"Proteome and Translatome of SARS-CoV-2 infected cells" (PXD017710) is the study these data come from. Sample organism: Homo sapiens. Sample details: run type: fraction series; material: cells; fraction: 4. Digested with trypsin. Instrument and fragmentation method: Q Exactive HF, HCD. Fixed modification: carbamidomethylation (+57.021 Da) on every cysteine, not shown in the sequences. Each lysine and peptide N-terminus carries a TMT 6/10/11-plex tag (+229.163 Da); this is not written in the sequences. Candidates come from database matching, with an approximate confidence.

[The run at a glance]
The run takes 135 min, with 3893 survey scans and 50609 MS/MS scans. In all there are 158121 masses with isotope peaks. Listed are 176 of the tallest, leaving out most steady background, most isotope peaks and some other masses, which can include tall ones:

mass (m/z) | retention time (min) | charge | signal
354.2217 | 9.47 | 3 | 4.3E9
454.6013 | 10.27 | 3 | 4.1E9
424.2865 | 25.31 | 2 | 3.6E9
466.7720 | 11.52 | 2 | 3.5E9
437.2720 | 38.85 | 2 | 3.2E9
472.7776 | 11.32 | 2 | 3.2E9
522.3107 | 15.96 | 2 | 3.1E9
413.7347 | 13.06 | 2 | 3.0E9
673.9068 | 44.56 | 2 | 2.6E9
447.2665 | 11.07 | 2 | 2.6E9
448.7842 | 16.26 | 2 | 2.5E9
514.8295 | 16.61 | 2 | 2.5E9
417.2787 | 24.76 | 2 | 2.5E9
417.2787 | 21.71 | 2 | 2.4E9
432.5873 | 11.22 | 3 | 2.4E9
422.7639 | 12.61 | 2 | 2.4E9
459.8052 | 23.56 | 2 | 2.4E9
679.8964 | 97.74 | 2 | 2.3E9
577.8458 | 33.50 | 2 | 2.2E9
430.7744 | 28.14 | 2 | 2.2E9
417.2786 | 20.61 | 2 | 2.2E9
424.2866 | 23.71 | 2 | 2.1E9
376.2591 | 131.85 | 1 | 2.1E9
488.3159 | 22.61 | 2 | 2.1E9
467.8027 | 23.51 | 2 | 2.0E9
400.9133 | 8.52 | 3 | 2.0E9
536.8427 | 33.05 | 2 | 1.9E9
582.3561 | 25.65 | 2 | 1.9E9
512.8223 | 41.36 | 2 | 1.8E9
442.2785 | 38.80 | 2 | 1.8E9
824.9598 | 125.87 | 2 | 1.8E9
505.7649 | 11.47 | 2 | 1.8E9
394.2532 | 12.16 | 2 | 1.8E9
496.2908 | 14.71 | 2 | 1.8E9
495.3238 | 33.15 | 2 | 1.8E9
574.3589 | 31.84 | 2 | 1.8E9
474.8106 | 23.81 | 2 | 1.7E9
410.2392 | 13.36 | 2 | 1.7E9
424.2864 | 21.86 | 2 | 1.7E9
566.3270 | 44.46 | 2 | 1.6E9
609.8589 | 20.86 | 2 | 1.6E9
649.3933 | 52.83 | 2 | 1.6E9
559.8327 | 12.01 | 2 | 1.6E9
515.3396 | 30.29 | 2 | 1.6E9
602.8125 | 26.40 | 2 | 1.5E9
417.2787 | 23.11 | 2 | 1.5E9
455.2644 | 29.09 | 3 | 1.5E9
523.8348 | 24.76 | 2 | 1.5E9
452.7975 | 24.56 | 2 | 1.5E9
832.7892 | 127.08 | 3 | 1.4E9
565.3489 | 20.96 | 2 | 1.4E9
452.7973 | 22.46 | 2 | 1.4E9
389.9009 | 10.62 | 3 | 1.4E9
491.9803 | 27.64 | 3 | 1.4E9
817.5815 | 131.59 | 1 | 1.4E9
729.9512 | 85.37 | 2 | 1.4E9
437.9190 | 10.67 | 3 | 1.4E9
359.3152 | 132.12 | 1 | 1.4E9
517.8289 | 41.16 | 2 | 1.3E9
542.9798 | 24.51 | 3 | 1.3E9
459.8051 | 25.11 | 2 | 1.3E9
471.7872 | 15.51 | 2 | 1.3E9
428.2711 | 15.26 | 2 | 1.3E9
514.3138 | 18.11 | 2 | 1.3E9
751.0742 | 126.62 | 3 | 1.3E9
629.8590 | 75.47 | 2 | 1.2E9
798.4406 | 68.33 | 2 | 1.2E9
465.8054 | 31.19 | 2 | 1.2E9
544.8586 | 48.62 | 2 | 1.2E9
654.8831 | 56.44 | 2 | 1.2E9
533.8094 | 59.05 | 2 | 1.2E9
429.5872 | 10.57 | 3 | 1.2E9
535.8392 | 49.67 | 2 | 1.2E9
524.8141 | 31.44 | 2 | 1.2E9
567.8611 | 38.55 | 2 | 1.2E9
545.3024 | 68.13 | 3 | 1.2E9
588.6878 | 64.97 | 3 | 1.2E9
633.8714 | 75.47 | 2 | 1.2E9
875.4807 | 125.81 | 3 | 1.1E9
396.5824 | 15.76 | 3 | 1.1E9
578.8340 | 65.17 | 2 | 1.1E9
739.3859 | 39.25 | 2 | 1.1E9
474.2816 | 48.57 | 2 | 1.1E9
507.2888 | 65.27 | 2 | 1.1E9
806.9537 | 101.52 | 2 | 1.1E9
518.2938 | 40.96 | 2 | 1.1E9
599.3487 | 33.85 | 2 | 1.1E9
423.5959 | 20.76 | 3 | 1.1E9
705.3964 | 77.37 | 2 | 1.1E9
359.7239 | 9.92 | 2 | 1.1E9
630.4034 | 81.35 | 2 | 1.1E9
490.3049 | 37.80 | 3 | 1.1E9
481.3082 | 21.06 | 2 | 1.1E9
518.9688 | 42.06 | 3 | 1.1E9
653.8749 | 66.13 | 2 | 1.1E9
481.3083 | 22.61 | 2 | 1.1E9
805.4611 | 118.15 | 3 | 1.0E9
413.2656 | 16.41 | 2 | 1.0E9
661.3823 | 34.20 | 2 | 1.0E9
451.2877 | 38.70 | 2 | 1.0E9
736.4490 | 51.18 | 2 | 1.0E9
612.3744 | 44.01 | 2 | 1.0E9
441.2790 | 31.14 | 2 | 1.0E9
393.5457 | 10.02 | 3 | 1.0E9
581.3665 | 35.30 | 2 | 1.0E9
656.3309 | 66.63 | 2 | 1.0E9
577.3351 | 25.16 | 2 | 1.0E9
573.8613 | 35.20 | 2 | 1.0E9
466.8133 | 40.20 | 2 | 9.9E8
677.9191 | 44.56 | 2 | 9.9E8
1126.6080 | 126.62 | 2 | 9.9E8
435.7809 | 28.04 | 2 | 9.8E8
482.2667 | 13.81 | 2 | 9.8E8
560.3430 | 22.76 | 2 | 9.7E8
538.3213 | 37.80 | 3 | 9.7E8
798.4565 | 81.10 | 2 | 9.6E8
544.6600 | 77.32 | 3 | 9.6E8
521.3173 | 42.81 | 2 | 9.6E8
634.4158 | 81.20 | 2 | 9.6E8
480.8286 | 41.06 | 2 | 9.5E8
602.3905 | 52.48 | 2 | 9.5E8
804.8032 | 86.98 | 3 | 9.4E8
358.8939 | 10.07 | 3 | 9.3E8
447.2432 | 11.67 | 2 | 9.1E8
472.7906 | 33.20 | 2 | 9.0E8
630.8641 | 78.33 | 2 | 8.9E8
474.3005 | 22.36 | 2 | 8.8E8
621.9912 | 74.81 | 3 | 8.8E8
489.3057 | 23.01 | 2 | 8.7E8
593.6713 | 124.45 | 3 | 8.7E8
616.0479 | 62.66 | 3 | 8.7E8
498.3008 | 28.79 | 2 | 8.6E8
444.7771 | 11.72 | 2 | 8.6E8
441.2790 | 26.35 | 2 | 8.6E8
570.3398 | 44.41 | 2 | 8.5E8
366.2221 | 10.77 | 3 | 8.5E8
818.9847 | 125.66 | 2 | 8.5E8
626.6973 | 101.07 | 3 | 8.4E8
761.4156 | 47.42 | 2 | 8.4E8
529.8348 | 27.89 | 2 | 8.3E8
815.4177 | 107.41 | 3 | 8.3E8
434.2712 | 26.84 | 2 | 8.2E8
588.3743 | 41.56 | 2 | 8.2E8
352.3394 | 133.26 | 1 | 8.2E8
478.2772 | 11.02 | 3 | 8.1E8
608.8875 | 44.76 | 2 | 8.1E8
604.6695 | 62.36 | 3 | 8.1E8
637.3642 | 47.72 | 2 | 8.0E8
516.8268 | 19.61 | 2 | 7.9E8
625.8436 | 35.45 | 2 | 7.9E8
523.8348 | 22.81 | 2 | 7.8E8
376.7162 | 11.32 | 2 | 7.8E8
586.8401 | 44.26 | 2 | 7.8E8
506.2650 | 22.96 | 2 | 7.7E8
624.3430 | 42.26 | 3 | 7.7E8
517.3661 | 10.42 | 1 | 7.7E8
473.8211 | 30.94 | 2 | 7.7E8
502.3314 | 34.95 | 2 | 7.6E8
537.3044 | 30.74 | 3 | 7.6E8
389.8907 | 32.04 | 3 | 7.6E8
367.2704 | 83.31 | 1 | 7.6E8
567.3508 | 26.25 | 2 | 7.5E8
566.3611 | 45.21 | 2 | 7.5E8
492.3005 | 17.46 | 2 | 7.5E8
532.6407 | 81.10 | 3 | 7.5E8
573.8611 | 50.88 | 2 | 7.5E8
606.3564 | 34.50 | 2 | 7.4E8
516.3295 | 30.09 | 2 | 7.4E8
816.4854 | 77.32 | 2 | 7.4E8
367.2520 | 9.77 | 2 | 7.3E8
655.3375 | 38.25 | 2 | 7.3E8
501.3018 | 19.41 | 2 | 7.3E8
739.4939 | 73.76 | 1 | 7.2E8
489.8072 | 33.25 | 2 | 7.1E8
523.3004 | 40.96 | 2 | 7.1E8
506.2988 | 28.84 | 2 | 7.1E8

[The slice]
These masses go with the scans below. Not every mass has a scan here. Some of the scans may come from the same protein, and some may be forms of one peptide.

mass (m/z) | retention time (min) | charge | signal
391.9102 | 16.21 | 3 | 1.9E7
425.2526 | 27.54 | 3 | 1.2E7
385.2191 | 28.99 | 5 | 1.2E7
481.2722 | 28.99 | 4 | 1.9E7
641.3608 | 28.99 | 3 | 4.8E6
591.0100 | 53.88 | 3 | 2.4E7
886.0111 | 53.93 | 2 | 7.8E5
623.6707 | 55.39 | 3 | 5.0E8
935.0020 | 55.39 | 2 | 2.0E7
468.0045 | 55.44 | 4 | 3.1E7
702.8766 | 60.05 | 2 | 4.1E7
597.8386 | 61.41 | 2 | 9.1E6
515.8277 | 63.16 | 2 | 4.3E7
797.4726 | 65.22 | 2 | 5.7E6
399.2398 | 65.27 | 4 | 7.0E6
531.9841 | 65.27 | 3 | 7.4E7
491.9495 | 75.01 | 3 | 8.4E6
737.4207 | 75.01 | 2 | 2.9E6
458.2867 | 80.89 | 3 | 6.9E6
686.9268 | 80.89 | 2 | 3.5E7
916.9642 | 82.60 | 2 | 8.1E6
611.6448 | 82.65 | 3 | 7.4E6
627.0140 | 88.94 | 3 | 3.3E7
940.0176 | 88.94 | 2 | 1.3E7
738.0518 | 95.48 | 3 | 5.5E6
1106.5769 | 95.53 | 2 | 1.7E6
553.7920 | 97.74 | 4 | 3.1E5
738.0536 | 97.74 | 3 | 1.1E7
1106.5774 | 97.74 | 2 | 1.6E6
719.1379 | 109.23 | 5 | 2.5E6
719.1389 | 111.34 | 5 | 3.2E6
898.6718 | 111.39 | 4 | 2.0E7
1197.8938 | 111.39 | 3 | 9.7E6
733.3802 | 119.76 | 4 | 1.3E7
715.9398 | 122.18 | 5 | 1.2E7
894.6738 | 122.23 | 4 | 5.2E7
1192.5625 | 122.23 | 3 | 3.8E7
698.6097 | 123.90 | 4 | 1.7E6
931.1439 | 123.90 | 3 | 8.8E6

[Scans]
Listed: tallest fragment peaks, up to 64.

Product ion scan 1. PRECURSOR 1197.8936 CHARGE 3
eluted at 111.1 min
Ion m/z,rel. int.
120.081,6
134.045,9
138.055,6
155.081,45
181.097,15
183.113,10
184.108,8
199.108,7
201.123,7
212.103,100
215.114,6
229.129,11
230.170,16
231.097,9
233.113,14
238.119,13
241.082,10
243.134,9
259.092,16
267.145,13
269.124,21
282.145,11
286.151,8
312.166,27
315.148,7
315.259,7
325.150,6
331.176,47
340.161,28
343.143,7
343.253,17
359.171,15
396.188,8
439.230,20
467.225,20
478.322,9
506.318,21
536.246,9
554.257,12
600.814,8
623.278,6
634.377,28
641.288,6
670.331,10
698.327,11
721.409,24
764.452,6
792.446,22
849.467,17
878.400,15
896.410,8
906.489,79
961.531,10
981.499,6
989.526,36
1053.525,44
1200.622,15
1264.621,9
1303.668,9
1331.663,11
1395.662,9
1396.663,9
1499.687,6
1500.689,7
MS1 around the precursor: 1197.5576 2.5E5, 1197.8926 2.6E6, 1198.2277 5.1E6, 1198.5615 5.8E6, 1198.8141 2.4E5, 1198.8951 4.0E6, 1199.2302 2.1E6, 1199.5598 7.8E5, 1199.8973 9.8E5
Labelled peaks: y1+ 134.045 | y2+ 233.113 | y16+ 1499.687 | b1+ 343.253 | b2+ 506.318 | b3+ 634.377 | b4+ 721.409 | b5+ 792.446 | b6+ 849.467 | b7+ 906.489 | b8+ 1053.525 | b11+ 1264.621 | b12+ 1395.662 | b8-CH4SO+ 989.526 | b11-CH4SO+ 1200.622 | b12-CH4SO+ 1331.663 | a1+ 315.259 | a2+ 478.322 | a5+ 764.452 | int(PGG) 212.103 | int(PGGG) 269.124 | int(PPS) 282.145 | int(PGGGA) 340.161 | int(PGGM) 343.143 | int(PGGF) 359.171 | int(PPSGG) 396.188 | int(PPSGGA) 467.225 | imm. F 120.081 | cleaved tag 230.170 | b12+ 13C 1396.663 | y16+ 13C 1500.689
Proposed peptides:
1. LYQSAGGM(+15.99)PGGMPGGFPGGGAPPSGGASSGPTIEEVD - probable

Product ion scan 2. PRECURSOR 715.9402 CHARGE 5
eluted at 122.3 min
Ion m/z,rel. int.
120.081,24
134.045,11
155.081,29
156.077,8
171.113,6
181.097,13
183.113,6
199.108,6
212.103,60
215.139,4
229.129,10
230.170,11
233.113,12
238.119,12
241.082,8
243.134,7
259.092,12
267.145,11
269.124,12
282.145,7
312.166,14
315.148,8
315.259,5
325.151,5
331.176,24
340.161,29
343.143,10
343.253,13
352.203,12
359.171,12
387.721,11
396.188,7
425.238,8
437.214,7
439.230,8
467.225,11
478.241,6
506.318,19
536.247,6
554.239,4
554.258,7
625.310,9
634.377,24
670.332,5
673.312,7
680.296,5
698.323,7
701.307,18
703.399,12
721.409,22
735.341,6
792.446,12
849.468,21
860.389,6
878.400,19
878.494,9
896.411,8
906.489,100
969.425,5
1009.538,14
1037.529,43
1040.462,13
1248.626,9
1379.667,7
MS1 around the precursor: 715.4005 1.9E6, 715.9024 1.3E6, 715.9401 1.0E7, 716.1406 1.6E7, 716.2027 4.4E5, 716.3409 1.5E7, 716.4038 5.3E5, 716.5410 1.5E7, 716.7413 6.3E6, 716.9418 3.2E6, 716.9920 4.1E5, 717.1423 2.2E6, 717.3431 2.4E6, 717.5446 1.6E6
Relative to scan 1, this peptide measures about 15.99 Da lighter. Shared peaks include scan 1's b2+, b3+, b4+, b5+, b6+, b7+, y1+ and y2+. Shifted by that mass: scan 1's b8+ to 1037.529, b11+ to 1248.626, b12+ to 1379.667.
Labelled peaks: y1+ 134.045 | y2+ 233.113 | b1+ 343.253 | b2+ 506.318 | b3+ 634.377 | b4+ 721.409 | b5+ 792.446 | b6+ 849.468 | b7+ 906.489 | b8+ 1037.529 | b11+ 1248.626 | b12+ 1379.667 | b4-H2O+ 703.399 | a1+ 315.259 | a7+ 878.494 | a8+ 1009.538 | int(PGG) 212.103 | int(PGGG) 269.124 | int(PPS) 282.145 | int(PGGGA) 340.161 | int(GGMP) 343.143 | int(PGGF) 359.171 | int(PPSGG) 396.188 | int(PGGGAP) 437.214 | int(PPSGGA) 467.225 | imm. F 120.081 | cleaved tag 230.170
Proposed peptides:
1. LYQSAGGMPGGMPGGFPGGGAPPSGGASSGPTIEEVD - probable

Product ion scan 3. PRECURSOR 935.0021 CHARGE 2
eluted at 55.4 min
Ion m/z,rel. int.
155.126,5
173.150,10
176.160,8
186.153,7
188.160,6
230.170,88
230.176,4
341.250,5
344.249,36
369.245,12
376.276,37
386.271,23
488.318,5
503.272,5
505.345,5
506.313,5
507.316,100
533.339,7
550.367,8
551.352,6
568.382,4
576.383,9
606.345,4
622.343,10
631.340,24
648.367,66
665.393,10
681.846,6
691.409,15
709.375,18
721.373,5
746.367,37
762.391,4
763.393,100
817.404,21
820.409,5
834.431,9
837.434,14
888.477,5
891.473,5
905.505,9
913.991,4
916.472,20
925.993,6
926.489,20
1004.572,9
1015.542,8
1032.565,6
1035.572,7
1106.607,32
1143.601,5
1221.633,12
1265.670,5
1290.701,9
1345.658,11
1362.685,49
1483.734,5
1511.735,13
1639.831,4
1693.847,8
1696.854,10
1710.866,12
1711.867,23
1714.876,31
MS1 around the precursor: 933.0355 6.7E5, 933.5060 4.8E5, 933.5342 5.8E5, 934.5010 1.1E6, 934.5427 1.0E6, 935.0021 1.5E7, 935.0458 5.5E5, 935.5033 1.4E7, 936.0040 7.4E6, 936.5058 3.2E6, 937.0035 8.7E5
Labelled peaks: y1+ 376.276 | y2+ 507.316 | y3+ 622.343 | y4+ 709.375 | y5+ 837.434 | y7+ 1035.572 | y8+ 1106.607 | y9+ 1221.633 | y11+ 1483.734 | b1+ 386.271 | b2+ 533.339 | b3+ 648.367 | b4+ 763.393 | b5+ 834.431 | b7+ 1032.565 | b10+ 1362.685 | b10++ 681.846 | y5-NH3+ 820.409 | b3-NH3+ 631.340 | b4-NH3+ 746.367 | b5-NH3+ 817.404 | b6-NH3+ 916.472 | b7-NH3+ 1015.542 | b8-NH3+ 1143.601 | b10-NH3+ 1345.658 | a2+ 505.345 | a7+ 1004.572 | parent-H2O++ 925.993 | parent-NH3++ 926.489 | cleaved tag 230.170
Proposed peptides:
1. RFDDAVVQSDMK - confident

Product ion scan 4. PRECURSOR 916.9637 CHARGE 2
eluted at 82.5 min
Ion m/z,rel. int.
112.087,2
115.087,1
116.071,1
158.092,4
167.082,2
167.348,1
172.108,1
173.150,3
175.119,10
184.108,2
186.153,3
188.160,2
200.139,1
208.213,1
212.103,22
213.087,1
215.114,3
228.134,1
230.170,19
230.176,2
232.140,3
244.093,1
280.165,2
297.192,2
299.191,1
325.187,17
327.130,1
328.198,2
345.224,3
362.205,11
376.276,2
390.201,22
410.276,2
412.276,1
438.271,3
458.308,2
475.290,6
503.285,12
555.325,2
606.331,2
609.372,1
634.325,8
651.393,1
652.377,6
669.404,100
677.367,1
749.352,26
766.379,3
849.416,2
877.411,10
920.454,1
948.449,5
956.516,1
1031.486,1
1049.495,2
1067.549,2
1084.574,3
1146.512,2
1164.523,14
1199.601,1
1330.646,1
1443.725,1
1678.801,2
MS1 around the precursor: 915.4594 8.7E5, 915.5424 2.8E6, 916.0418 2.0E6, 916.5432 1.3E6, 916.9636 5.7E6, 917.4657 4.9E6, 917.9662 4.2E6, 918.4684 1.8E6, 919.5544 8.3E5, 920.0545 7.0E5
Labelled peaks: y1+ 175.119 | y2+ 232.140 | y3+ 345.224 | y4+ 458.308 | y6+ 669.404 | y9+ 956.516 | y10+ 1084.574 | y11+ 1199.601 | y12+ 1330.646 | y13+ 1443.725 | b1+ 390.201 | b2+ 503.285 | b3+ 634.325 | b4+ 749.352 | b5+ 877.411 | b6+ 948.449 | b7+ 1049.495 | b8+ 1164.523 | y1-NH3+ 158.092 | y2-NH3+ 215.114 | y3-NH3+ 328.198 | y5-NH3+ 555.325 | y6-NH3+ 652.377 | y10-NH3+ 1067.549 | b7-H2O+ 1031.486 | b8-H2O+ 1146.512 | a1+ 362.205 | a2+ 475.290 | a3+ 606.331 | a5+ 849.416 | a6+ 920.454 | int(PN-CO) 184.108 | int(NI-CO) 200.139 | int(PN) 212.103 | int(DP) 213.087 | int(NI) 228.134 | int(DQ) 244.093 | int(PNI) 325.187 | int(DPN) 327.130 | int(PNIL) 438.271 | imm. R-NH3 112.087 | cleaved tag 230.170
Proposed peptides:
1. CLMDQATDPNILGR - confident

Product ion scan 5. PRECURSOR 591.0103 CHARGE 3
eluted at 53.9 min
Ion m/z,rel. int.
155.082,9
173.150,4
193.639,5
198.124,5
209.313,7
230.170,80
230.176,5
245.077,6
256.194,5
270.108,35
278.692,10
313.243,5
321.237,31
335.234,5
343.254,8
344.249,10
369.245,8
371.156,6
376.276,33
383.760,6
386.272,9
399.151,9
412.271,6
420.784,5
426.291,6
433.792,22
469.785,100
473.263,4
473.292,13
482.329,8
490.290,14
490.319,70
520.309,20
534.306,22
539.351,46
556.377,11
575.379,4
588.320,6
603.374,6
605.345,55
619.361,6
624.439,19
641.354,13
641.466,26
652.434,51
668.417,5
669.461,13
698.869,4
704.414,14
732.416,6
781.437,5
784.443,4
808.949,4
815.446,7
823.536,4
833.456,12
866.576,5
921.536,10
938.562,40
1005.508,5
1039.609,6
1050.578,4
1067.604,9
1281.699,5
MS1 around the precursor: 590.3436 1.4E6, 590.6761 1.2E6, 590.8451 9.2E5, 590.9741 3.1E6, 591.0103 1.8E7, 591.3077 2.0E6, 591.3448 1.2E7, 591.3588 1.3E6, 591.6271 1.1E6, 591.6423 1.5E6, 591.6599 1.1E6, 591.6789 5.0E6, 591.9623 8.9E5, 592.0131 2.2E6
Labelled peaks: y1+ 376.276 | y2+ 490.319 | y3+ 605.345 | y4+ 704.414 | y5+ 833.456 | y7+ 1005.508 | b1+ 386.272 | b1++ 193.639 | b3+ 556.377 | b3++ 278.692 | b4+ 669.461 | b4++ 335.234 | b5++ 383.760 | b6+ 823.536 | b6++ 412.271 | b7+ 938.562 | b7++ 469.785 | b8+ 1067.604 | b8++ 534.306 | b10+ 1281.699 | b10++ 641.354 | y2-NH3+ 473.292 | y3-NH3+ 588.320 | y5-H2O+ 815.446 | b2-NH3+ 482.329 | b3-NH3+ 539.351 | b4-NH3+ 652.434 | b7-NH3+ 921.536 | b8-NH3+ 1050.578 | a4+ 641.466 | a8+ 1039.609 | int(PG) 155.082 | int(DE) 245.077 | int(PGD) 270.108 | int(PGDE) 399.151 | cleaved tag 230.170
Proposed peptides:
1. RLGLPGDEVDNK - confident

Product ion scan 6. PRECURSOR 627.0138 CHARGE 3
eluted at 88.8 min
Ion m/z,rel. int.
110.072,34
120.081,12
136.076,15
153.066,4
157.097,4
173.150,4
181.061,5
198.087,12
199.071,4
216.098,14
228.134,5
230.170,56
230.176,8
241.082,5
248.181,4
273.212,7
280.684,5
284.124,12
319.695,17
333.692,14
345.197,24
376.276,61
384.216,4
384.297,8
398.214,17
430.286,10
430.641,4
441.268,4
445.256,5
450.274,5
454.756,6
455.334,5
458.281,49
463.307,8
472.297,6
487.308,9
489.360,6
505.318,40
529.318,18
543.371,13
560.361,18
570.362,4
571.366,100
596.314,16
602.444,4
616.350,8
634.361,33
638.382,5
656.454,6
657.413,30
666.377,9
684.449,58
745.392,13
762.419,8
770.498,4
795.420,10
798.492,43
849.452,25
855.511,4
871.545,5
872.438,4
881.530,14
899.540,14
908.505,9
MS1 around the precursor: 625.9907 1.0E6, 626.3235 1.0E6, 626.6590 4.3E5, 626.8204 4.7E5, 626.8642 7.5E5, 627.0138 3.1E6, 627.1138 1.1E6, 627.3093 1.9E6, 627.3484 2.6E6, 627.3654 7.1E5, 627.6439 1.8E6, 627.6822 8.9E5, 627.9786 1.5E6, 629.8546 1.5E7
Labelled peaks: y1+ 376.276 | y2+ 505.318 | y3+ 634.361 | y4+ 762.419 | y5+ 849.452 | b1+ 345.197 | b2+ 458.281 | b3+ 571.366 | b4+ 684.449 | b5+ 798.492 | b6+ 899.540 | y2-H2O+ 487.308 | y3-H2O+ 616.350 | y4-NH3+ 745.392 | b6-H2O+ 881.530 | a2+ 430.286 | a3+ 543.371 | a4+ 656.454 | a5+ 770.498 | a6+ 871.545 | int(NT-H2O) 198.087 | int(NT) 216.098 | int(LN) 228.134 | cleaved tag 230.170
Proposed peptides:
1. DLLLNTMSQEEK - confident

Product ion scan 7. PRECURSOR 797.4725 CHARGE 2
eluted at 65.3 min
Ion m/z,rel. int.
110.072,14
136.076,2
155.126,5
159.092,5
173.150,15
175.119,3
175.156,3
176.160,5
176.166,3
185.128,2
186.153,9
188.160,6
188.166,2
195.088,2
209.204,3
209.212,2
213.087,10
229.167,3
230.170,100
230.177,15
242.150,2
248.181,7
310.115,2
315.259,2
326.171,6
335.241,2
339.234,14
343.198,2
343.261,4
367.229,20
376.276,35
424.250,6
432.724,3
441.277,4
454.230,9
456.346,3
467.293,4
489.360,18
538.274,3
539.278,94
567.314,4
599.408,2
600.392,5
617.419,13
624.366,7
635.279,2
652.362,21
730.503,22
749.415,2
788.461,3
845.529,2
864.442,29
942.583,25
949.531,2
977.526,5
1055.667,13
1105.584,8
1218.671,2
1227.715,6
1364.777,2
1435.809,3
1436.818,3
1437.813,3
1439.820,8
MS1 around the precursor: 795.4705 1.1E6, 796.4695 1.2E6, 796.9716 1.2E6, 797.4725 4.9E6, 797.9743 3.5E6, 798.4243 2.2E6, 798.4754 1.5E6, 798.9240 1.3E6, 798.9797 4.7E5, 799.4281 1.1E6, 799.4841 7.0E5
Labelled peaks: y1+ 376.276 | y2+ 489.360 | y3+ 617.419 | y4+ 730.503 | y5+ 845.529 | y6+ 942.583 | y7+ 1055.667 | y9+ 1227.715 | b1+ 367.229 | b2+ 424.250 | b3+ 539.278 | b4+ 652.362 | b5+ 749.415 | b6+ 864.442 | b6++ 432.724 | b7+ 977.526 | b8+ 1105.584 | b9+ 1218.671 | y3-H2O+ 599.408 | y3-NH3+ 600.392 | a1+ 339.234 | a4+ 624.366 | a7+ 949.531 | parent-H2O++ 788.461 | int(PD) 213.087 | int(IQ) 242.150 | int(DLP) 326.171 | int(PDIQ) 454.230 | int(PDIQI) 567.314 | imm. H 110.072 | cleaved tag 230.170
Proposed peptides:
1. HGDLPDIQIK - confident

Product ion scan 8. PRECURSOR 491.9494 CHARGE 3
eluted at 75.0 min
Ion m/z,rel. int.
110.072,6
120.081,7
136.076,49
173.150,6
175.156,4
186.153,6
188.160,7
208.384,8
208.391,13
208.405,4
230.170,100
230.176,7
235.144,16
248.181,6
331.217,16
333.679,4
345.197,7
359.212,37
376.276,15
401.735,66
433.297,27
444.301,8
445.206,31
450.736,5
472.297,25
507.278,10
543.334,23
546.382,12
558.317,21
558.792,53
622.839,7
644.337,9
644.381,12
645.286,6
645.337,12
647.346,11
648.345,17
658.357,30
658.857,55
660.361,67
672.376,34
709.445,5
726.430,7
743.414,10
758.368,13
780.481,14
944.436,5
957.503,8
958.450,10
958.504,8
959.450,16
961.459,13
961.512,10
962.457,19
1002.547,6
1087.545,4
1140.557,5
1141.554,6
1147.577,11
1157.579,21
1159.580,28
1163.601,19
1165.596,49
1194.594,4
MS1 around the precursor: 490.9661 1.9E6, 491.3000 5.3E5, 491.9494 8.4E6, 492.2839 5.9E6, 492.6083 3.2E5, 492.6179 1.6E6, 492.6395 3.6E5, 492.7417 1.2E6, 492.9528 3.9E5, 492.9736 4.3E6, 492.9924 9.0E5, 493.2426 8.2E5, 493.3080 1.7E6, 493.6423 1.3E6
Labelled peaks: y1+ 376.276 | y2+ 433.297 | y3+ 546.382 | y4+ 709.445 | y5+ 780.481 | y7+ 1002.547 | y8++ 558.317 | b1+ 359.212 | b2+ 472.297 | b3+ 543.334 | a1+ 331.217 | a2+ 444.301 | imm. Y 136.076 | cleaved tag 230.170
Proposed peptides:
1. EIAEAYLGK + a sodium ion in place of a proton (+21.982 Da) (site open) - probable

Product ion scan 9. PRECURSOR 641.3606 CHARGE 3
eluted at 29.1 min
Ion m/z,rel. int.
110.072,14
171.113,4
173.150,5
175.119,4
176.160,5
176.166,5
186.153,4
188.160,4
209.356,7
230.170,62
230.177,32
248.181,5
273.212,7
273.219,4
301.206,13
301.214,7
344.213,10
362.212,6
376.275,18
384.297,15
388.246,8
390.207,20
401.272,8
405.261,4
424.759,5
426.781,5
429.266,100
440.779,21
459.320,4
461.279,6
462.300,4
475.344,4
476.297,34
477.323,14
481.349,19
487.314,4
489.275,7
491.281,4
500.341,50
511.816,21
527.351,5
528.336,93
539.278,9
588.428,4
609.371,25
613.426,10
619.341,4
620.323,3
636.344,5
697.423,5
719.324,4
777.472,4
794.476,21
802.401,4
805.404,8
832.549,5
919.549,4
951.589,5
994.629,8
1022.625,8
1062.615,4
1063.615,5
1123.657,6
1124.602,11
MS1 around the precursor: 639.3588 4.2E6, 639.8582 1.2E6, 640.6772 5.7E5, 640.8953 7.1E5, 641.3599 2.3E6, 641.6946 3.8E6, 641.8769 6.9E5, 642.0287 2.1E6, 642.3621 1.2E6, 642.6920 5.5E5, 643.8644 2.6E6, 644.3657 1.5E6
Labelled peaks: y1+ 376.275 | y2+ 475.344 | y3+ 588.428 | y5+ 832.549 | b3+ 539.278 | imm. H 110.072 | cleaved tag 230.170
Proposed peptides:
1. GHDEREHPFLVK - probable

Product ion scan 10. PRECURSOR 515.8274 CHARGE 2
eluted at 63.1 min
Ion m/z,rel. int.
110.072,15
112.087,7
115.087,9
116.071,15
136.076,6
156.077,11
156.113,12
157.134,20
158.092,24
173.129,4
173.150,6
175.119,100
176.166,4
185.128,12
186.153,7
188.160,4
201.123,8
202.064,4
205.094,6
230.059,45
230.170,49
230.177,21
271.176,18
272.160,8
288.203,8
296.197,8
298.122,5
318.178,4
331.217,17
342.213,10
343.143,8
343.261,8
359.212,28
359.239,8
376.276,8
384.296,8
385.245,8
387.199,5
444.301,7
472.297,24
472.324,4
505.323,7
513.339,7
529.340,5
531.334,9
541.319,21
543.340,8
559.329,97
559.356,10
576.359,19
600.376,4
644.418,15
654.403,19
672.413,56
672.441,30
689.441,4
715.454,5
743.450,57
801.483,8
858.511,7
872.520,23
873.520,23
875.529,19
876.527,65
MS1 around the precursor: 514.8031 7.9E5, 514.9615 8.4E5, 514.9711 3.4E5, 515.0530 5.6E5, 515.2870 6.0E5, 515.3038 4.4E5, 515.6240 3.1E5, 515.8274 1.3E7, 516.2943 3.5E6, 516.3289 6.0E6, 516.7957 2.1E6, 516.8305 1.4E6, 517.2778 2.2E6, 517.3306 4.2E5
Labelled peaks: y1+ 175.119 | y2+ 288.203 | y3+ 359.239 | y4+ 472.324 | y5+ 559.356 | y6+ 672.441 | b1+ 359.212 | b2+ 472.297 | b3+ 559.329 | b4+ 672.413 | b5+ 743.450 | y1-NH3+ 158.092 | y2-NH3+ 271.176 | y3-NH3+ 342.213 | b3-H2O+ 541.319 | b4-H2O+ 654.403 | a1+ 331.217 | a2+ 444.301 | a3+ 531.334 | a4+ 644.418 | a5+ 715.454 | int(IA-CO) 157.134 | int(LS-CO) 173.129 | int(IA) 185.128 | int(LS) 201.123 | int(SIA) 272.160 | int(LSIA) 385.245 | imm. R-NH3 112.087 | cleaved tag 230.170
Proposed peptides:
1. ELSIAIR - probable

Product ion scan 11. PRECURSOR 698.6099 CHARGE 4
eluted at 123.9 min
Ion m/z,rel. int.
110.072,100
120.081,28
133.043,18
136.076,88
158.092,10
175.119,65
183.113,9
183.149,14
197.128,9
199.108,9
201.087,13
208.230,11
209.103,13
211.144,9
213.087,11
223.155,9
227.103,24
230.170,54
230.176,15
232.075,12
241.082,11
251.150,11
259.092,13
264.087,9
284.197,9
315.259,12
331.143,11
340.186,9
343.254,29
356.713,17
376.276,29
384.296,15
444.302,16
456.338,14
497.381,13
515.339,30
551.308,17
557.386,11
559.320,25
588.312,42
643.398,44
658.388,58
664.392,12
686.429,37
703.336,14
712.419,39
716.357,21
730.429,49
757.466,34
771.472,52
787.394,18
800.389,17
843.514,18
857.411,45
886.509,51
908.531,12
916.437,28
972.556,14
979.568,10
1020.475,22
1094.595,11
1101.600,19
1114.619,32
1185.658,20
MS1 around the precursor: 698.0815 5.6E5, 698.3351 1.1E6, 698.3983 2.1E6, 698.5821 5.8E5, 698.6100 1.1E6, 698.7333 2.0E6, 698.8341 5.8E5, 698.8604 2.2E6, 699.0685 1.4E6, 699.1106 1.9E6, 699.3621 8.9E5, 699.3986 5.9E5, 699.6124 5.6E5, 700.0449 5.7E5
Labelled peaks: y1+ 175.119 | y5+ 588.312 | y6+ 703.336 | y7+ 800.389 | y8+ 857.411 | y9+ 1020.475 | b1+ 343.254 | b2+ 444.302 | b3+ 515.339 | b4+ 643.398 | b5+ 730.429 | b6+ 843.514 | b7+ 972.556 | b8+ 1101.600 | y1-NH3+ 158.092 | b5-H2O+ 712.419 | a1+ 315.259 | int(CAV) 331.143 | imm. C(cam) 133.043 | imm. Y 136.076 | cleaved tag 230.170
Proposed peptides:
1. ITAQSIEELCAVNLYGPDAQVDR - confident
Probable second peptide in the scan: ILTEAEIDAHLVALAER (3+, m/z 698.40): b2+ 456.338 | b3+ 557.386 | y5+ 559.320 | y6+ 658.388 | b4+ 686.429 | b5+ 757.466 | y7+ 771.472 | b6+ 886.509 | y8+ 908.531 | y9+ 979.568 | y10+ 1094.595 | b8+ 1114.619 | b9+ 1185.658

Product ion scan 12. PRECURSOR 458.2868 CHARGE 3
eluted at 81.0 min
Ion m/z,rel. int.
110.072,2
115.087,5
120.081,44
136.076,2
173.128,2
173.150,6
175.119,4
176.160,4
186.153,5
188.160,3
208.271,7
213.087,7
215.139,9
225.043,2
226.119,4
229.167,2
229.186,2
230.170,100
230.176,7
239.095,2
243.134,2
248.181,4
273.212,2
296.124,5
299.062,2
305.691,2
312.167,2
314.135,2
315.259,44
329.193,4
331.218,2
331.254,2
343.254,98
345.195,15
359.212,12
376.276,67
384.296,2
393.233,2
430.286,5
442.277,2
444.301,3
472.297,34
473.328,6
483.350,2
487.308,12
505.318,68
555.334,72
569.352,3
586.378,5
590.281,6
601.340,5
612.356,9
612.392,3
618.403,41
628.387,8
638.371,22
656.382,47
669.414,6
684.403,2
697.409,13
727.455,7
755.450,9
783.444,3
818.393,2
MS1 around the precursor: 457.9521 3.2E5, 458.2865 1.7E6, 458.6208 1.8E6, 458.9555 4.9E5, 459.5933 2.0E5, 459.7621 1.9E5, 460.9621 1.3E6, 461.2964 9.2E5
Labelled peaks: y1+ 376.276 | y2+ 505.318 | y3+ 618.403 | b1+ 343.254 | b3+ 555.334 | b4+ 656.382 | b5+ 755.450 | y2-H2O+ 487.308 | b4-H2O+ 638.371 | a1+ 315.259 | a4+ 628.387 | a5+ 727.455 | int(PD) 213.087 | int(LE-CO) 215.139 | int(LE) 243.134 | int(PDT-H2O) 296.124 | int(PDT) 314.135 | cleaved tag 230.170
Proposed peptides:
1. IPDTVLEK - confident

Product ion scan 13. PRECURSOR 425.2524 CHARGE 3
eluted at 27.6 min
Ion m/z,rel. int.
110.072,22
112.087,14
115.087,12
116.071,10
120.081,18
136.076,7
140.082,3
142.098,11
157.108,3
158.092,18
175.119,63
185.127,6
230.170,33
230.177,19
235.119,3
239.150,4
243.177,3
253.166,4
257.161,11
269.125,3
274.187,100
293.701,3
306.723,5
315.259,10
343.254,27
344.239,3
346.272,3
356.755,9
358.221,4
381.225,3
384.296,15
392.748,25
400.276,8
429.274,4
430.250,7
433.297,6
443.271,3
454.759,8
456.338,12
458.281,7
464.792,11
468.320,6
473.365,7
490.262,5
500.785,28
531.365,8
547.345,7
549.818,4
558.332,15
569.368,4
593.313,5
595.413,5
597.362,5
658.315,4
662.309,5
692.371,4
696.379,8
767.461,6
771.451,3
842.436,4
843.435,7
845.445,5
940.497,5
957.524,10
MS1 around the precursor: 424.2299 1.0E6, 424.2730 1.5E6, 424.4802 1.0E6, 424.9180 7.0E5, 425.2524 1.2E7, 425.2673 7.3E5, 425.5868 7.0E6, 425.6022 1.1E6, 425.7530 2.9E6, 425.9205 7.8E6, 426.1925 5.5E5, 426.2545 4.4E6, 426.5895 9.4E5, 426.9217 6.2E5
Labelled peaks: y1+ 175.119 | y2+ 274.187 | y4+ 490.262 | y6+ 662.309 | b1+ 343.254 | b2+ 456.338 | b3++ 306.723 | b5++ 392.748 | b6++ 443.271 | b7++ 500.785 | y1-H2O+ 157.108 | y1-NH3+ 158.092 | y2-NH3+ 257.161 | b3-NH3+ 595.413 | b5-NH3+ 767.461 | a1+ 315.259 | imm. R-NH3 112.087 | cleaved tag 230.170
Proposed peptides:
1. LLRGDTDVR - confident

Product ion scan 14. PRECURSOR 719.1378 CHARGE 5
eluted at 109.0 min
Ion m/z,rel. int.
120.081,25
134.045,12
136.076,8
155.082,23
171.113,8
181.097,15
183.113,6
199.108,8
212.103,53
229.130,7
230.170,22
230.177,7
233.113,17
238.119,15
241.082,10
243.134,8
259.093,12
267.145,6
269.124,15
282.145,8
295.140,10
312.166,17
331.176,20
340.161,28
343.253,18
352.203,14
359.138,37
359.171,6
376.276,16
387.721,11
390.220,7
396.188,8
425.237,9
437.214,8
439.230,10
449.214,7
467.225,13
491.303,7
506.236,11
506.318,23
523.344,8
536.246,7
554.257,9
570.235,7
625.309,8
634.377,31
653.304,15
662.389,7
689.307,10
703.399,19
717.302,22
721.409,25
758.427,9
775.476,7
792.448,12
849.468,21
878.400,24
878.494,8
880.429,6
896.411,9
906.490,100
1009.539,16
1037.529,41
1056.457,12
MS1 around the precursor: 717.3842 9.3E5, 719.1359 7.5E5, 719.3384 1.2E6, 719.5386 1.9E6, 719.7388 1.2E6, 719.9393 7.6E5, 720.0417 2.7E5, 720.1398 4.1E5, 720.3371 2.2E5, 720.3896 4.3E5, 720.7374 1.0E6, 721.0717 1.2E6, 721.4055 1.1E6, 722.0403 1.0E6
The same neutral mass as scan 1, in a different charge state, but 2 min earlier. A modification may sit on another residue here, which would move the fragments between the two sites. Recurring here: scan 1's b2+, b3+, b4+, b5+, b6+, b7+, y1+ and y2+.
Labelled peaks: y1+ 134.045 | y2+ 233.113 | b1+ 343.253 | b2+ 506.318 | b3+ 634.377 | b4+ 721.409 | b5+ 792.448 | b6+ 849.468 | b7+ 906.490 | b8+ 1037.529 | b4-H2O+ 703.399 | a7+ 878.494 | a8+ 1009.539 | int(PGG) 212.103 | int(PGGG) 269.124 | int(PPS) 282.145 | int(PGGGA) 340.161 | int(PGGM(+15.99)) 359.138 | int(PGGF) 359.171 | int(PPSGG) 396.188 | int(PGGGAP) 437.214 | int(PPSGGA) 467.225 | imm. F 120.081 | imm. Y 136.076 | cleaved tag 230.170
Proposed peptides:
1. LYQSAGGMPGGM(+15.99)PGGFPGGGAPPSGGASSGPTIEEVD - probable

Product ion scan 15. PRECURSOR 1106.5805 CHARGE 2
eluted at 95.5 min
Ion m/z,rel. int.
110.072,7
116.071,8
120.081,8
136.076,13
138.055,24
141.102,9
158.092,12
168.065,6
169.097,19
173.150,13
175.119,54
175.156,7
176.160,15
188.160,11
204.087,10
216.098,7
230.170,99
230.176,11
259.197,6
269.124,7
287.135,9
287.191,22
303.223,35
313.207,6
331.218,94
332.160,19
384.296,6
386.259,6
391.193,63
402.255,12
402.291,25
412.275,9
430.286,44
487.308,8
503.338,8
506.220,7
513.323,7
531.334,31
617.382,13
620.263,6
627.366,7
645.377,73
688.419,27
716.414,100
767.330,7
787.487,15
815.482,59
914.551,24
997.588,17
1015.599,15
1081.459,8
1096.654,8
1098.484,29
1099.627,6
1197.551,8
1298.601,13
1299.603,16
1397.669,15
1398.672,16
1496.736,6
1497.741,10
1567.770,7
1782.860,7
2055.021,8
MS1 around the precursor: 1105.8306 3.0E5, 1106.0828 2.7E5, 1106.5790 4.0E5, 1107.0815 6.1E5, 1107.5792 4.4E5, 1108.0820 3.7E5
Labelled peaks: y1+ 175.119 | y3+ 391.193 | y4+ 506.220 | y5+ 620.263 | y6+ 767.330 | y9+ 1098.484 | y10+ 1197.551 | y11+ 1298.601 | y12+ 1397.669 | y13+ 1496.736 | y14+ 1567.770 | y16+ 1782.860 | b1+ 331.218 | b2+ 430.286 | b3+ 531.334 | b4+ 645.377 | b5+ 716.414 | b6+ 815.482 | b7+ 914.551 | b8+ 1015.599 | y1-NH3+ 158.092 | y2-NH3+ 287.135 | y9-NH3+ 1081.459 | b2-H2O+ 412.275 | b3-H2O+ 513.323 | b4-H2O+ 627.366 | b8-H2O+ 997.588 | b9-H2O+ 1096.654 | a1+ 303.223 | a2+ 402.291 | a3+ 503.338 | a4+ 617.382 | a5+ 688.419 | a6+ 787.487 | int(PA-CO) 141.102 | int(PA) 169.097 | int(TN) 216.098 | int(PAY) 332.160 | imm. F 120.081 | imm. Y 136.076 | cleaved tag 230.170 | y11+ 13C 1299.603 | y12+ 13C 1398.672 | y13+ 13C 1497.741
Proposed peptides:
1. TVTNAVVTVPAYFNDSQ(+0.98)R - confident

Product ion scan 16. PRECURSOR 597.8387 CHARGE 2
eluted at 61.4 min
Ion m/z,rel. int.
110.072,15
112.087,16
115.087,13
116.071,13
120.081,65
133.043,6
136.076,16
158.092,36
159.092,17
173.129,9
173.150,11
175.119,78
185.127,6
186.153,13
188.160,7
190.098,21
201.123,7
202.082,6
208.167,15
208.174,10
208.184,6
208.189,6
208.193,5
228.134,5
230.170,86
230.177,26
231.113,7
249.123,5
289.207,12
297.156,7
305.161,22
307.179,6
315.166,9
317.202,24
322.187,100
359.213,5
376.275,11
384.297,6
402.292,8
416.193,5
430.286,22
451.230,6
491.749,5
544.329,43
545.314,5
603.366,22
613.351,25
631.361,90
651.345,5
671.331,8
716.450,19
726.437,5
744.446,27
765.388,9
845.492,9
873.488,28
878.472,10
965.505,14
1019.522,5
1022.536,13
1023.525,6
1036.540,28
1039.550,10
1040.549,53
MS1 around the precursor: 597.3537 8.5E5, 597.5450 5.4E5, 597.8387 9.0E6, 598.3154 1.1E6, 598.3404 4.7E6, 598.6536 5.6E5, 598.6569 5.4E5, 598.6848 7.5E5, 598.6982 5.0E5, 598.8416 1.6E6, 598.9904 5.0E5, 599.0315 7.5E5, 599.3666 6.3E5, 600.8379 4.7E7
Labelled peaks: y1+ 175.119 | y2+ 322.187 | y3+ 451.230 | y5+ 651.345 | y6+ 765.388 | y7+ 878.472 | b1+ 317.202 | b2+ 430.286 | b3+ 544.329 | b4+ 631.361 | b5+ 744.446 | b6+ 873.488 | y1-NH3+ 158.092 | y2-NH3+ 305.161 | b4-H2O+ 613.351 | b5-H2O+ 726.437 | a1+ 289.207 | a2+ 402.292 | a4+ 603.366 | a5+ 716.450 | a6+ 845.492 | int(SI-CO) 173.129 | int(SI) 201.123 | int(NS) 202.082 | int(LN) 228.134 | int(LNS-H2O) 297.156 | int(LNS) 315.166 | imm. R-NH3 112.087 | imm. F 120.081 | cleaved tag 230.170
Proposed peptides:
1. SLNSIEFR - confident

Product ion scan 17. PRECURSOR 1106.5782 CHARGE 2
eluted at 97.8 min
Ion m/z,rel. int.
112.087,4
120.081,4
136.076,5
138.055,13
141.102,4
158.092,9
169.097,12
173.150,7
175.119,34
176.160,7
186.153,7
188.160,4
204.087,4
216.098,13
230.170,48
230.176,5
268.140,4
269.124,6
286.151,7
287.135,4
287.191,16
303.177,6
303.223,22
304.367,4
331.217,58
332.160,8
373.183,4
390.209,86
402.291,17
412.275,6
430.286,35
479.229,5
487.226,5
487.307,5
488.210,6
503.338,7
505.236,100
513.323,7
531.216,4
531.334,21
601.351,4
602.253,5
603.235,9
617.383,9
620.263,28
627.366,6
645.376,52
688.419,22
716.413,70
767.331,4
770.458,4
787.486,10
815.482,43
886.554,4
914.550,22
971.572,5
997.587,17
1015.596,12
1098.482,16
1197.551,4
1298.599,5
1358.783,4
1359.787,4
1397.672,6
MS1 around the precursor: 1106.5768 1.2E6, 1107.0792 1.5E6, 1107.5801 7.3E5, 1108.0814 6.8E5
The same precursor as scan 15, but 2 min later. A modification may sit on another residue here, which would move the fragments between the two sites. Shared peaks include scan 15's b8+, y1+, y5+, y6+, y9+, y10+, y11+ and y12+.
Labelled peaks: y1+ 175.119 | y2+ 303.177 | y3+ 390.209 | y4+ 505.236 | y5+ 620.263 | y6+ 767.331 | y9+ 1098.482 | y10+ 1197.551 | y11+ 1298.599 | y12+ 1397.672 | b1+ 331.217 | b2+ 430.286 | b3+ 531.334 | b4+ 645.376 | b5+ 716.413 | b6+ 815.482 | b7+ 914.550 | b8+ 1015.596 | y1-NH3+ 158.092 | y2-NH3+ 286.151 | y3-NH3+ 373.183 | y4-H2O+ 487.226 | y4-NH3+ 488.210 | y5-H2O+ 602.253 | y5-NH3+ 603.235 | b2-H2O+ 412.275 | b3-H2O+ 513.323 | b4-H2O+ 627.366 | b8-H2O+ 997.587 | a1+ 303.223 | a2+ 402.291 | a3+ 503.338 | a4+ 617.383 | a5+ 688.419 | a6+ 787.486 | a7+ 886.554 | int(PA-CO) 141.102 | int(PA) 169.097 | int(TN) 216.098 | int(TNA-H2O) 269.124 | int(TNA) 287.135 | int(PAY) 332.160 | int(PAYF) 479.229 | imm. R-NH3 112.087 | imm. F 120.081 | imm. Y 136.076 | cleaved tag 230.170
Proposed peptides:
1. TVTNAVVTVPAYFN(+0.98)DSQR - confident

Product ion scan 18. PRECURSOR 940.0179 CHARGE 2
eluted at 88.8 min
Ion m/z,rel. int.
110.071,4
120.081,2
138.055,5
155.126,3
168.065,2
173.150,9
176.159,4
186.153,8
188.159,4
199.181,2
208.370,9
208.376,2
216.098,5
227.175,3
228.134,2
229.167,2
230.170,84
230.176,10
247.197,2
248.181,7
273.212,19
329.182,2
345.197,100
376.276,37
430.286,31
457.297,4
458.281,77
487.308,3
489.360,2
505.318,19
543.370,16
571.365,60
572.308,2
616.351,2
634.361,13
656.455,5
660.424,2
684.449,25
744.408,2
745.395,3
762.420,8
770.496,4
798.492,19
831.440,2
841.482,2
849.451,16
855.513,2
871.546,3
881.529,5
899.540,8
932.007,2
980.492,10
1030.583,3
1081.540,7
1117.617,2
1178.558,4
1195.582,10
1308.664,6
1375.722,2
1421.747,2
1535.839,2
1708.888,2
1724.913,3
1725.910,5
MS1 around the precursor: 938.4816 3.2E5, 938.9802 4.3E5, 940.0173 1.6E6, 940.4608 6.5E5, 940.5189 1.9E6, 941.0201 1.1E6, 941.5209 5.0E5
Same neutral mass as scan 6, at another charge and at about the same time. Recurring here: scan 6's b4+, b5+, b6+, y1+, y2+, y3+, y4+ and y5+.
Labelled peaks: y1+ 376.276 | y2+ 505.318 | y3+ 634.361 | y4+ 762.420 | y5+ 849.451 | y6+ 980.492 | y7+ 1081.540 | y8+ 1195.582 | y9+ 1308.664 | y10+ 1421.747 | b1+ 345.197 | b2+ 458.281 | b3+ 571.365 | b4+ 684.449 | b5+ 798.492 | b6+ 899.540 | b7+ 1030.583 | b8+ 1117.617 | y2-H2O+ 487.308 | y3-H2O+ 616.351 | y4-H2O+ 744.408 | y4-NH3+ 745.395 | y5-H2O+ 831.440 | y8-NH3+ 1178.558 | b6-H2O+ 881.529 | a2+ 430.286 | a3+ 543.370 | a4+ 656.455 | a5+ 770.496 | a6+ 871.546 | int(LL-CO) 199.181 | int(NT) 216.098 | int(LL) 227.175 | int(LN) 228.134 | int(LNT) 329.182 | cleaved tag 230.170
Proposed peptides:
1. DLLLNTMSQEEK - confident

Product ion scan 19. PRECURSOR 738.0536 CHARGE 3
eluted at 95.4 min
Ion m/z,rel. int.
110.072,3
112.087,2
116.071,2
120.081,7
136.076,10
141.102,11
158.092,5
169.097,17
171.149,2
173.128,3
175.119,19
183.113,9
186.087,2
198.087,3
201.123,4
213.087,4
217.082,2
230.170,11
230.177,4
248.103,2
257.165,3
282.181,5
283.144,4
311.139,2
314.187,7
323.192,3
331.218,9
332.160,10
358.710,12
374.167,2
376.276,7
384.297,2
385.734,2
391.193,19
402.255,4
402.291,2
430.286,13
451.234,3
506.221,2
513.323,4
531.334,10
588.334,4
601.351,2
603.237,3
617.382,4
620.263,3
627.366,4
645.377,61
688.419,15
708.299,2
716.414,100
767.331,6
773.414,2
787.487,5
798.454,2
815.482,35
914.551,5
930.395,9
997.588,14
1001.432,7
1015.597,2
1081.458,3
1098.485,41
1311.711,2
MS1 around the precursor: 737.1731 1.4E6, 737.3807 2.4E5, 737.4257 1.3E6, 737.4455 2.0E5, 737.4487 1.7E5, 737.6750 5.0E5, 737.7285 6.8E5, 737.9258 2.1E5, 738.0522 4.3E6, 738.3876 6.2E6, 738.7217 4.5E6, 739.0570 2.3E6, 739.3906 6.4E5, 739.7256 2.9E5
Same neutral mass as scan 17, at another charge, but 2 min earlier. A modification may sit on another residue here, which would move the fragments between the two sites. Shared peaks include scan 17's b5+, b6+, b7+, b8+, y1+, y5+, y6+ and y9+.
Labelled peaks: y1+ 175.119 | y3+ 391.193 | y4+ 506.221 | y5+ 620.263 | y6+ 767.331 | y7+ 930.395 | y8+ 1001.432 | y9+ 1098.485 | b1+ 331.218 | b2+ 430.286 | b3+ 531.334 | b4+ 645.377 | b5+ 716.414 | b6+ 815.482 | b7+ 914.551 | b8+ 1015.597 | y1-NH3+ 158.092 | y3-NH3+ 374.167 | y5-NH3+ 603.237 | y9-NH3+ 1081.458 | b3-H2O+ 513.323 | b4-H2O+ 627.366 | b6-NH3+ 798.454 | b8-H2O+ 997.588 | a2+ 402.291 | a4+ 617.382 | a5+ 688.419 | a6+ 787.487 | int(PA-CO) 141.102 | int(PA) 169.097 | int(VT-CO) 173.128 | int(VT-H2O) 183.113 | int(NA) 186.087 | int(VT) 201.123 | int(SQ(+0.98)) 217.082 | int(YF-CO) 283.144 | int(YF) 311.139 | int(PAY) 332.160 | int(PAYFND) 708.299 | imm. R-NH3 112.087 | imm. F 120.081 | imm. Y 136.076 | cleaved tag 230.170
Proposed peptides:
1. TVTNAVVTVPAYFNDSQ(+0.98)R - confident

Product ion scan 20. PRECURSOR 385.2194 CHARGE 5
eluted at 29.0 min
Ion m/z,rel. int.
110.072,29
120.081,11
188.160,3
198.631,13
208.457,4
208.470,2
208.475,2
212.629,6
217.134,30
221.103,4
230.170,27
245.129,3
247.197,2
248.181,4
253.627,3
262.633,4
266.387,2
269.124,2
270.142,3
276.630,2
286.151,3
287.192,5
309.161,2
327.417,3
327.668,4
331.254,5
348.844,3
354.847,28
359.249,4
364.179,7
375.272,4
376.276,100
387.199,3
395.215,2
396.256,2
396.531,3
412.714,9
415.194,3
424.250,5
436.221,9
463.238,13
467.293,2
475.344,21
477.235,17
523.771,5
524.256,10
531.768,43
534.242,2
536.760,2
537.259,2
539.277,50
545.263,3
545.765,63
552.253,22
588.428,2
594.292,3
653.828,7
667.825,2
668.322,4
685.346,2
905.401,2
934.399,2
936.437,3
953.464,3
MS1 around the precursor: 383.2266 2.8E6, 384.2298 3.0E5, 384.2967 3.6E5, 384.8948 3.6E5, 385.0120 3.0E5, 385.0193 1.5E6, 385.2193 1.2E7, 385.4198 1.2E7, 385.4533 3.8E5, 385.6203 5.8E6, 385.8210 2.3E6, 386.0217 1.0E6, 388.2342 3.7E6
The same neutral mass as scan 9, at another charge and at about the same time. The peaks in common include that scan's b3+, y1+, y2+ and y3+.
Labelled peaks: y1+ 376.276 | y2+ 475.344 | y3+ 588.428 | b1+ 287.192 | b2+ 424.250 | b2++ 212.629 | b3+ 539.277 | b3++ 270.142 | b4+ 668.322 | b5++ 412.714 | b6+ 953.464 | b6++ 477.235 | b7++ 545.765 | b7+++ 364.179 | b8++ 594.292 | b8+++ 396.531 | b9++ 667.825 | y1-NH3+ 359.249 | b6-NH3+ 936.437 | b7-H2O++ 536.760 | a2+ 396.256 | int(PF-CO) 217.134 | int(PF) 245.129 | int(ER) 286.151 | int(ERE) 415.194 | int(EREH) 552.253 | imm. H 110.072 | imm. F 120.081 | cleaved tag 230.170 | b7-H2O++ 13C 537.259
Proposed peptides:
1. GHDEREHPFLVK - confident

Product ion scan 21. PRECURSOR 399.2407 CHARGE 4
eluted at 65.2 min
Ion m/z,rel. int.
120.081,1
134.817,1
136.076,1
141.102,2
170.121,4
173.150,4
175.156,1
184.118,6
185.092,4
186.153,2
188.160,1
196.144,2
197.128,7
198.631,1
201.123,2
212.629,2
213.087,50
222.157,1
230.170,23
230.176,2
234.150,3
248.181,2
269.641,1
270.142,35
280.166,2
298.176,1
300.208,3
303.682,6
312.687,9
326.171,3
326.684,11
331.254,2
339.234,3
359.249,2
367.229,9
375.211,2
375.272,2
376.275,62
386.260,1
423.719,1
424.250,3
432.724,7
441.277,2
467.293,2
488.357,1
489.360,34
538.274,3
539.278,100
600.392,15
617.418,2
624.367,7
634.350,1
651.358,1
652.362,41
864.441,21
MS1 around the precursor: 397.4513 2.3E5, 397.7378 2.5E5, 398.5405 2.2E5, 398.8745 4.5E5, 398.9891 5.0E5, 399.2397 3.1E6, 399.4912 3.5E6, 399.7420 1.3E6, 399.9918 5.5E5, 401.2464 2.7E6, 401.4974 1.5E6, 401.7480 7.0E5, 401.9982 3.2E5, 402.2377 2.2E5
The same neutral mass as scan 7, in a different charge state and at about the same time. The peaks in common include scan 7's b2+, b3+, b4+, b6+, b6++, y1+, y2+ and y3+.
Labelled peaks: y1+ 376.275 | y2+ 489.360 | y3+ 617.418 | b1+ 367.229 | b1++ 184.118 | b2+ 424.250 | b2++ 212.629 | b3+ 539.278 | b3++ 270.142 | b4+ 652.362 | b4++ 326.684 | b5++ 375.211 | b6+ 864.441 | b6++ 432.724 | y1-NH3+ 359.249 | y3-NH3+ 600.392 | b4-H2O+ 634.350 | b6-H2O++ 423.719 | a1+ 339.234 | a4+ 624.367 | int(PD-CO) 185.092 | int(PD) 213.087 | int(DLP) 326.171 | cleaved tag 230.170
Proposed peptides:
1. HGDLPDIQIK - confident

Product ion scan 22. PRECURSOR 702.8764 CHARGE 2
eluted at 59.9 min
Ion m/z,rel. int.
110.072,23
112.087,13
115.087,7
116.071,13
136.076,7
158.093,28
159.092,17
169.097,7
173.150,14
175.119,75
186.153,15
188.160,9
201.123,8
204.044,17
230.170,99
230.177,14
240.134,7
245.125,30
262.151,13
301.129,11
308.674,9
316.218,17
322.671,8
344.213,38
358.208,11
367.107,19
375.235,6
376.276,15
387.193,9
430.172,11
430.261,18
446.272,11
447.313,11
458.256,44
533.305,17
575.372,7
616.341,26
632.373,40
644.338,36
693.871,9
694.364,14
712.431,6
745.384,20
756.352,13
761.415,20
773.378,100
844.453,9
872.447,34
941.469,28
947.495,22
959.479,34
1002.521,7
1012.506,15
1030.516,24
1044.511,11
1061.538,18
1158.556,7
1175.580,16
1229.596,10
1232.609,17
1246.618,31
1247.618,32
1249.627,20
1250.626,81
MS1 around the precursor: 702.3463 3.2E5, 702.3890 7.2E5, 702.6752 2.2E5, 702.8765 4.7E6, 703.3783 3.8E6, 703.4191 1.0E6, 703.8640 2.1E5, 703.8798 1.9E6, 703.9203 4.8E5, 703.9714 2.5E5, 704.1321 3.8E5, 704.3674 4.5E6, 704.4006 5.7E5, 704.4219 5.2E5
Labelled peaks: y1+ 175.119 | y2+ 262.151 | y3+ 375.235 | y4+ 446.272 | y5+ 533.305 | y6+ 632.373 | y7+ 761.415 | y8+ 947.495 | y9+ 1061.538 | b1+ 344.213 | b2+ 458.256 | b3+ 644.338 | b4+ 773.378 | b5+ 872.447 | b6+ 959.479 | b7+ 1030.516 | y1-NH3+ 158.093 | y2-NH3+ 245.125 | y3-NH3+ 358.208 | y9-NH3+ 1044.511 | b4-NH3+ 756.352 | b6-H2O+ 941.469 | b7-H2O+ 1012.506 | a1+ 316.218 | a2+ 430.261 | a3+ 616.341 | a4+ 745.384 | a5+ 844.453 | a7+ 1002.521 | parent-H2O++ 693.871 | parent-NH3++ 694.364 | int(LS) 201.123 | int(NW) 301.129 | int(NWE) 430.172 | imm. R-NH3 112.087 | imm. W 159.092 | cleaved tag 230.170
Proposed peptides:
1. NNWEVSALSR - confident

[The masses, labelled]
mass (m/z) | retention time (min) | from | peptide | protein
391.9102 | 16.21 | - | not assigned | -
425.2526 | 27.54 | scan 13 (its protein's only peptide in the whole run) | LLRGDTDVR | SPINT1 (rests on one peptide)
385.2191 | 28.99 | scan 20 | GHDEREHPFLVK | PRKDC
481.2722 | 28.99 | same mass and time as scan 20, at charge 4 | GHDEREHPFLVK | PRKDC
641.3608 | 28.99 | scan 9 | GHDEREHPFLVK | PRKDC
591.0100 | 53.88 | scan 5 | RLGLPGDEVDNK | PRKDC
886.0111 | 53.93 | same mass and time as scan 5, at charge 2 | RLGLPGDEVDNK | PRKDC
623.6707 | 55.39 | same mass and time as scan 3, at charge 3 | RFDDAVVQSDMK | HSPA8
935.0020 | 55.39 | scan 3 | RFDDAVVQSDMK | HSPA8
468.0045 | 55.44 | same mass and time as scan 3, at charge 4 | RFDDAVVQSDMK | HSPA8
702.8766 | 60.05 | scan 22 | NNWEVSALSR | PRKDC
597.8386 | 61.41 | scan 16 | SLNSIEFR | PRKDC
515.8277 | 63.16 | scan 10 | ELSIAIR | PRKDC (or a close relative)
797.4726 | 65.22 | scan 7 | HGDLPDIQIK | PRKDC
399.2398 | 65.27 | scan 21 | HGDLPDIQIK | PRKDC
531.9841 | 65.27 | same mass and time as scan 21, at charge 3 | HGDLPDIQIK | PRKDC
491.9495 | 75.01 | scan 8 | EIAEAYLGK with a sodium ion in place of a proton (+21.982 Da) (unlocalised) | HSPA8
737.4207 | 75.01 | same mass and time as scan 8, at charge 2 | EIAEAYLGK, carrying a sodium ion in place of a proton (+21.982 Da) at an undetermined site | HSPA8
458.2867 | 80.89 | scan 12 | IPDTVLEK | PRKDC
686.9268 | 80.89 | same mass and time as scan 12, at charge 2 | IPDTVLEK | PRKDC
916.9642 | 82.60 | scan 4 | CLMDQATDPNILGR | PRKDC
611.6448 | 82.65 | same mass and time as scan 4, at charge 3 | CLMDQATDPNILGR | PRKDC
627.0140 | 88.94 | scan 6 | DLLLNTMSQEEK | PRKDC
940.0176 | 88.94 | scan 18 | DLLLNTMSQEEK | PRKDC
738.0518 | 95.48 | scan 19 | TVTNAVVTVPAYFNDSQ(+0.98)R | HSPA8
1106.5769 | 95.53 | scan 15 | TVTNAVVTVPAYFNDSQ(+0.98)R | HSPA8
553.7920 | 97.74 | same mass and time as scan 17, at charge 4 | TVTNAVVTVPAYFN(+0.98)DSQR | HSPA8
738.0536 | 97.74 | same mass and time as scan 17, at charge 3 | TVTNAVVTVPAYFN(+0.98)DSQR | HSPA8
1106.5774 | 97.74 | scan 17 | TVTNAVVTVPAYFN(+0.98)DSQR | HSPA8
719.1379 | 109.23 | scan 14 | LYQSAGGMPGGM(+15.99)PGGFPGGGAPPSGGASSGPTIEEVD | HSPA8
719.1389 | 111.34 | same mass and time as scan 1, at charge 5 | LYQSAGGM(+15.99)PGGMPGGFPGGGAPPSGGASSGPTIEEVD | HSPA8
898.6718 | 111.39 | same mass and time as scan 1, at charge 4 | LYQSAGGM(+15.99)PGGMPGGFPGGGAPPSGGASSGPTIEEVD | HSPA8
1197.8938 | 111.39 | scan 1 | LYQSAGGM(+15.99)PGGMPGGFPGGGAPPSGGASSGPTIEEVD | HSPA8
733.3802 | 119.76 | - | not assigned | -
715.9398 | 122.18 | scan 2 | LYQSAGGMPGGMPGGFPGGGAPPSGGASSGPTIEEVD | HSPA8
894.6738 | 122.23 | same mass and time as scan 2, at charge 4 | LYQSAGGMPGGMPGGFPGGGAPPSGGASSGPTIEEVD | HSPA8
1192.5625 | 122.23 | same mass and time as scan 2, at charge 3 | LYQSAGGMPGGMPGGFPGGGAPPSGGASSGPTIEEVD | HSPA8
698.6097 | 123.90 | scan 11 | ITAQSIEELCAVNLYGPDAQVDR | PRKDC
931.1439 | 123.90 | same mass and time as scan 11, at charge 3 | ITAQSIEELCAVNLYGPDAQVDR | PRKDC

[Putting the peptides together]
- Scans 1, 2, 3, 8, 14, 15, 17 and 19: 4 peptides of Heat shock cognate 71 kDa protein (HSPA8, P11142). These scans cover residues 77-88, 129-155 and 610-646 of its 646 residues.
- Scans 4, 5, 6, 7, 9, 10, 11, 12, 16, 18, 20, 21 and 22: 10 peptides of DNA-dependent protein kinase catalytic subunit (PRKDC, P78527). These scans cover residues 72-79, 166-173, 358-364, 811-820, 1423-1445, 2704-2715, 2777-2786, 3742-3753, 3814-3825 and 4106-4119 of its 4128 residues. 1 of the peptides could also come from a close relative.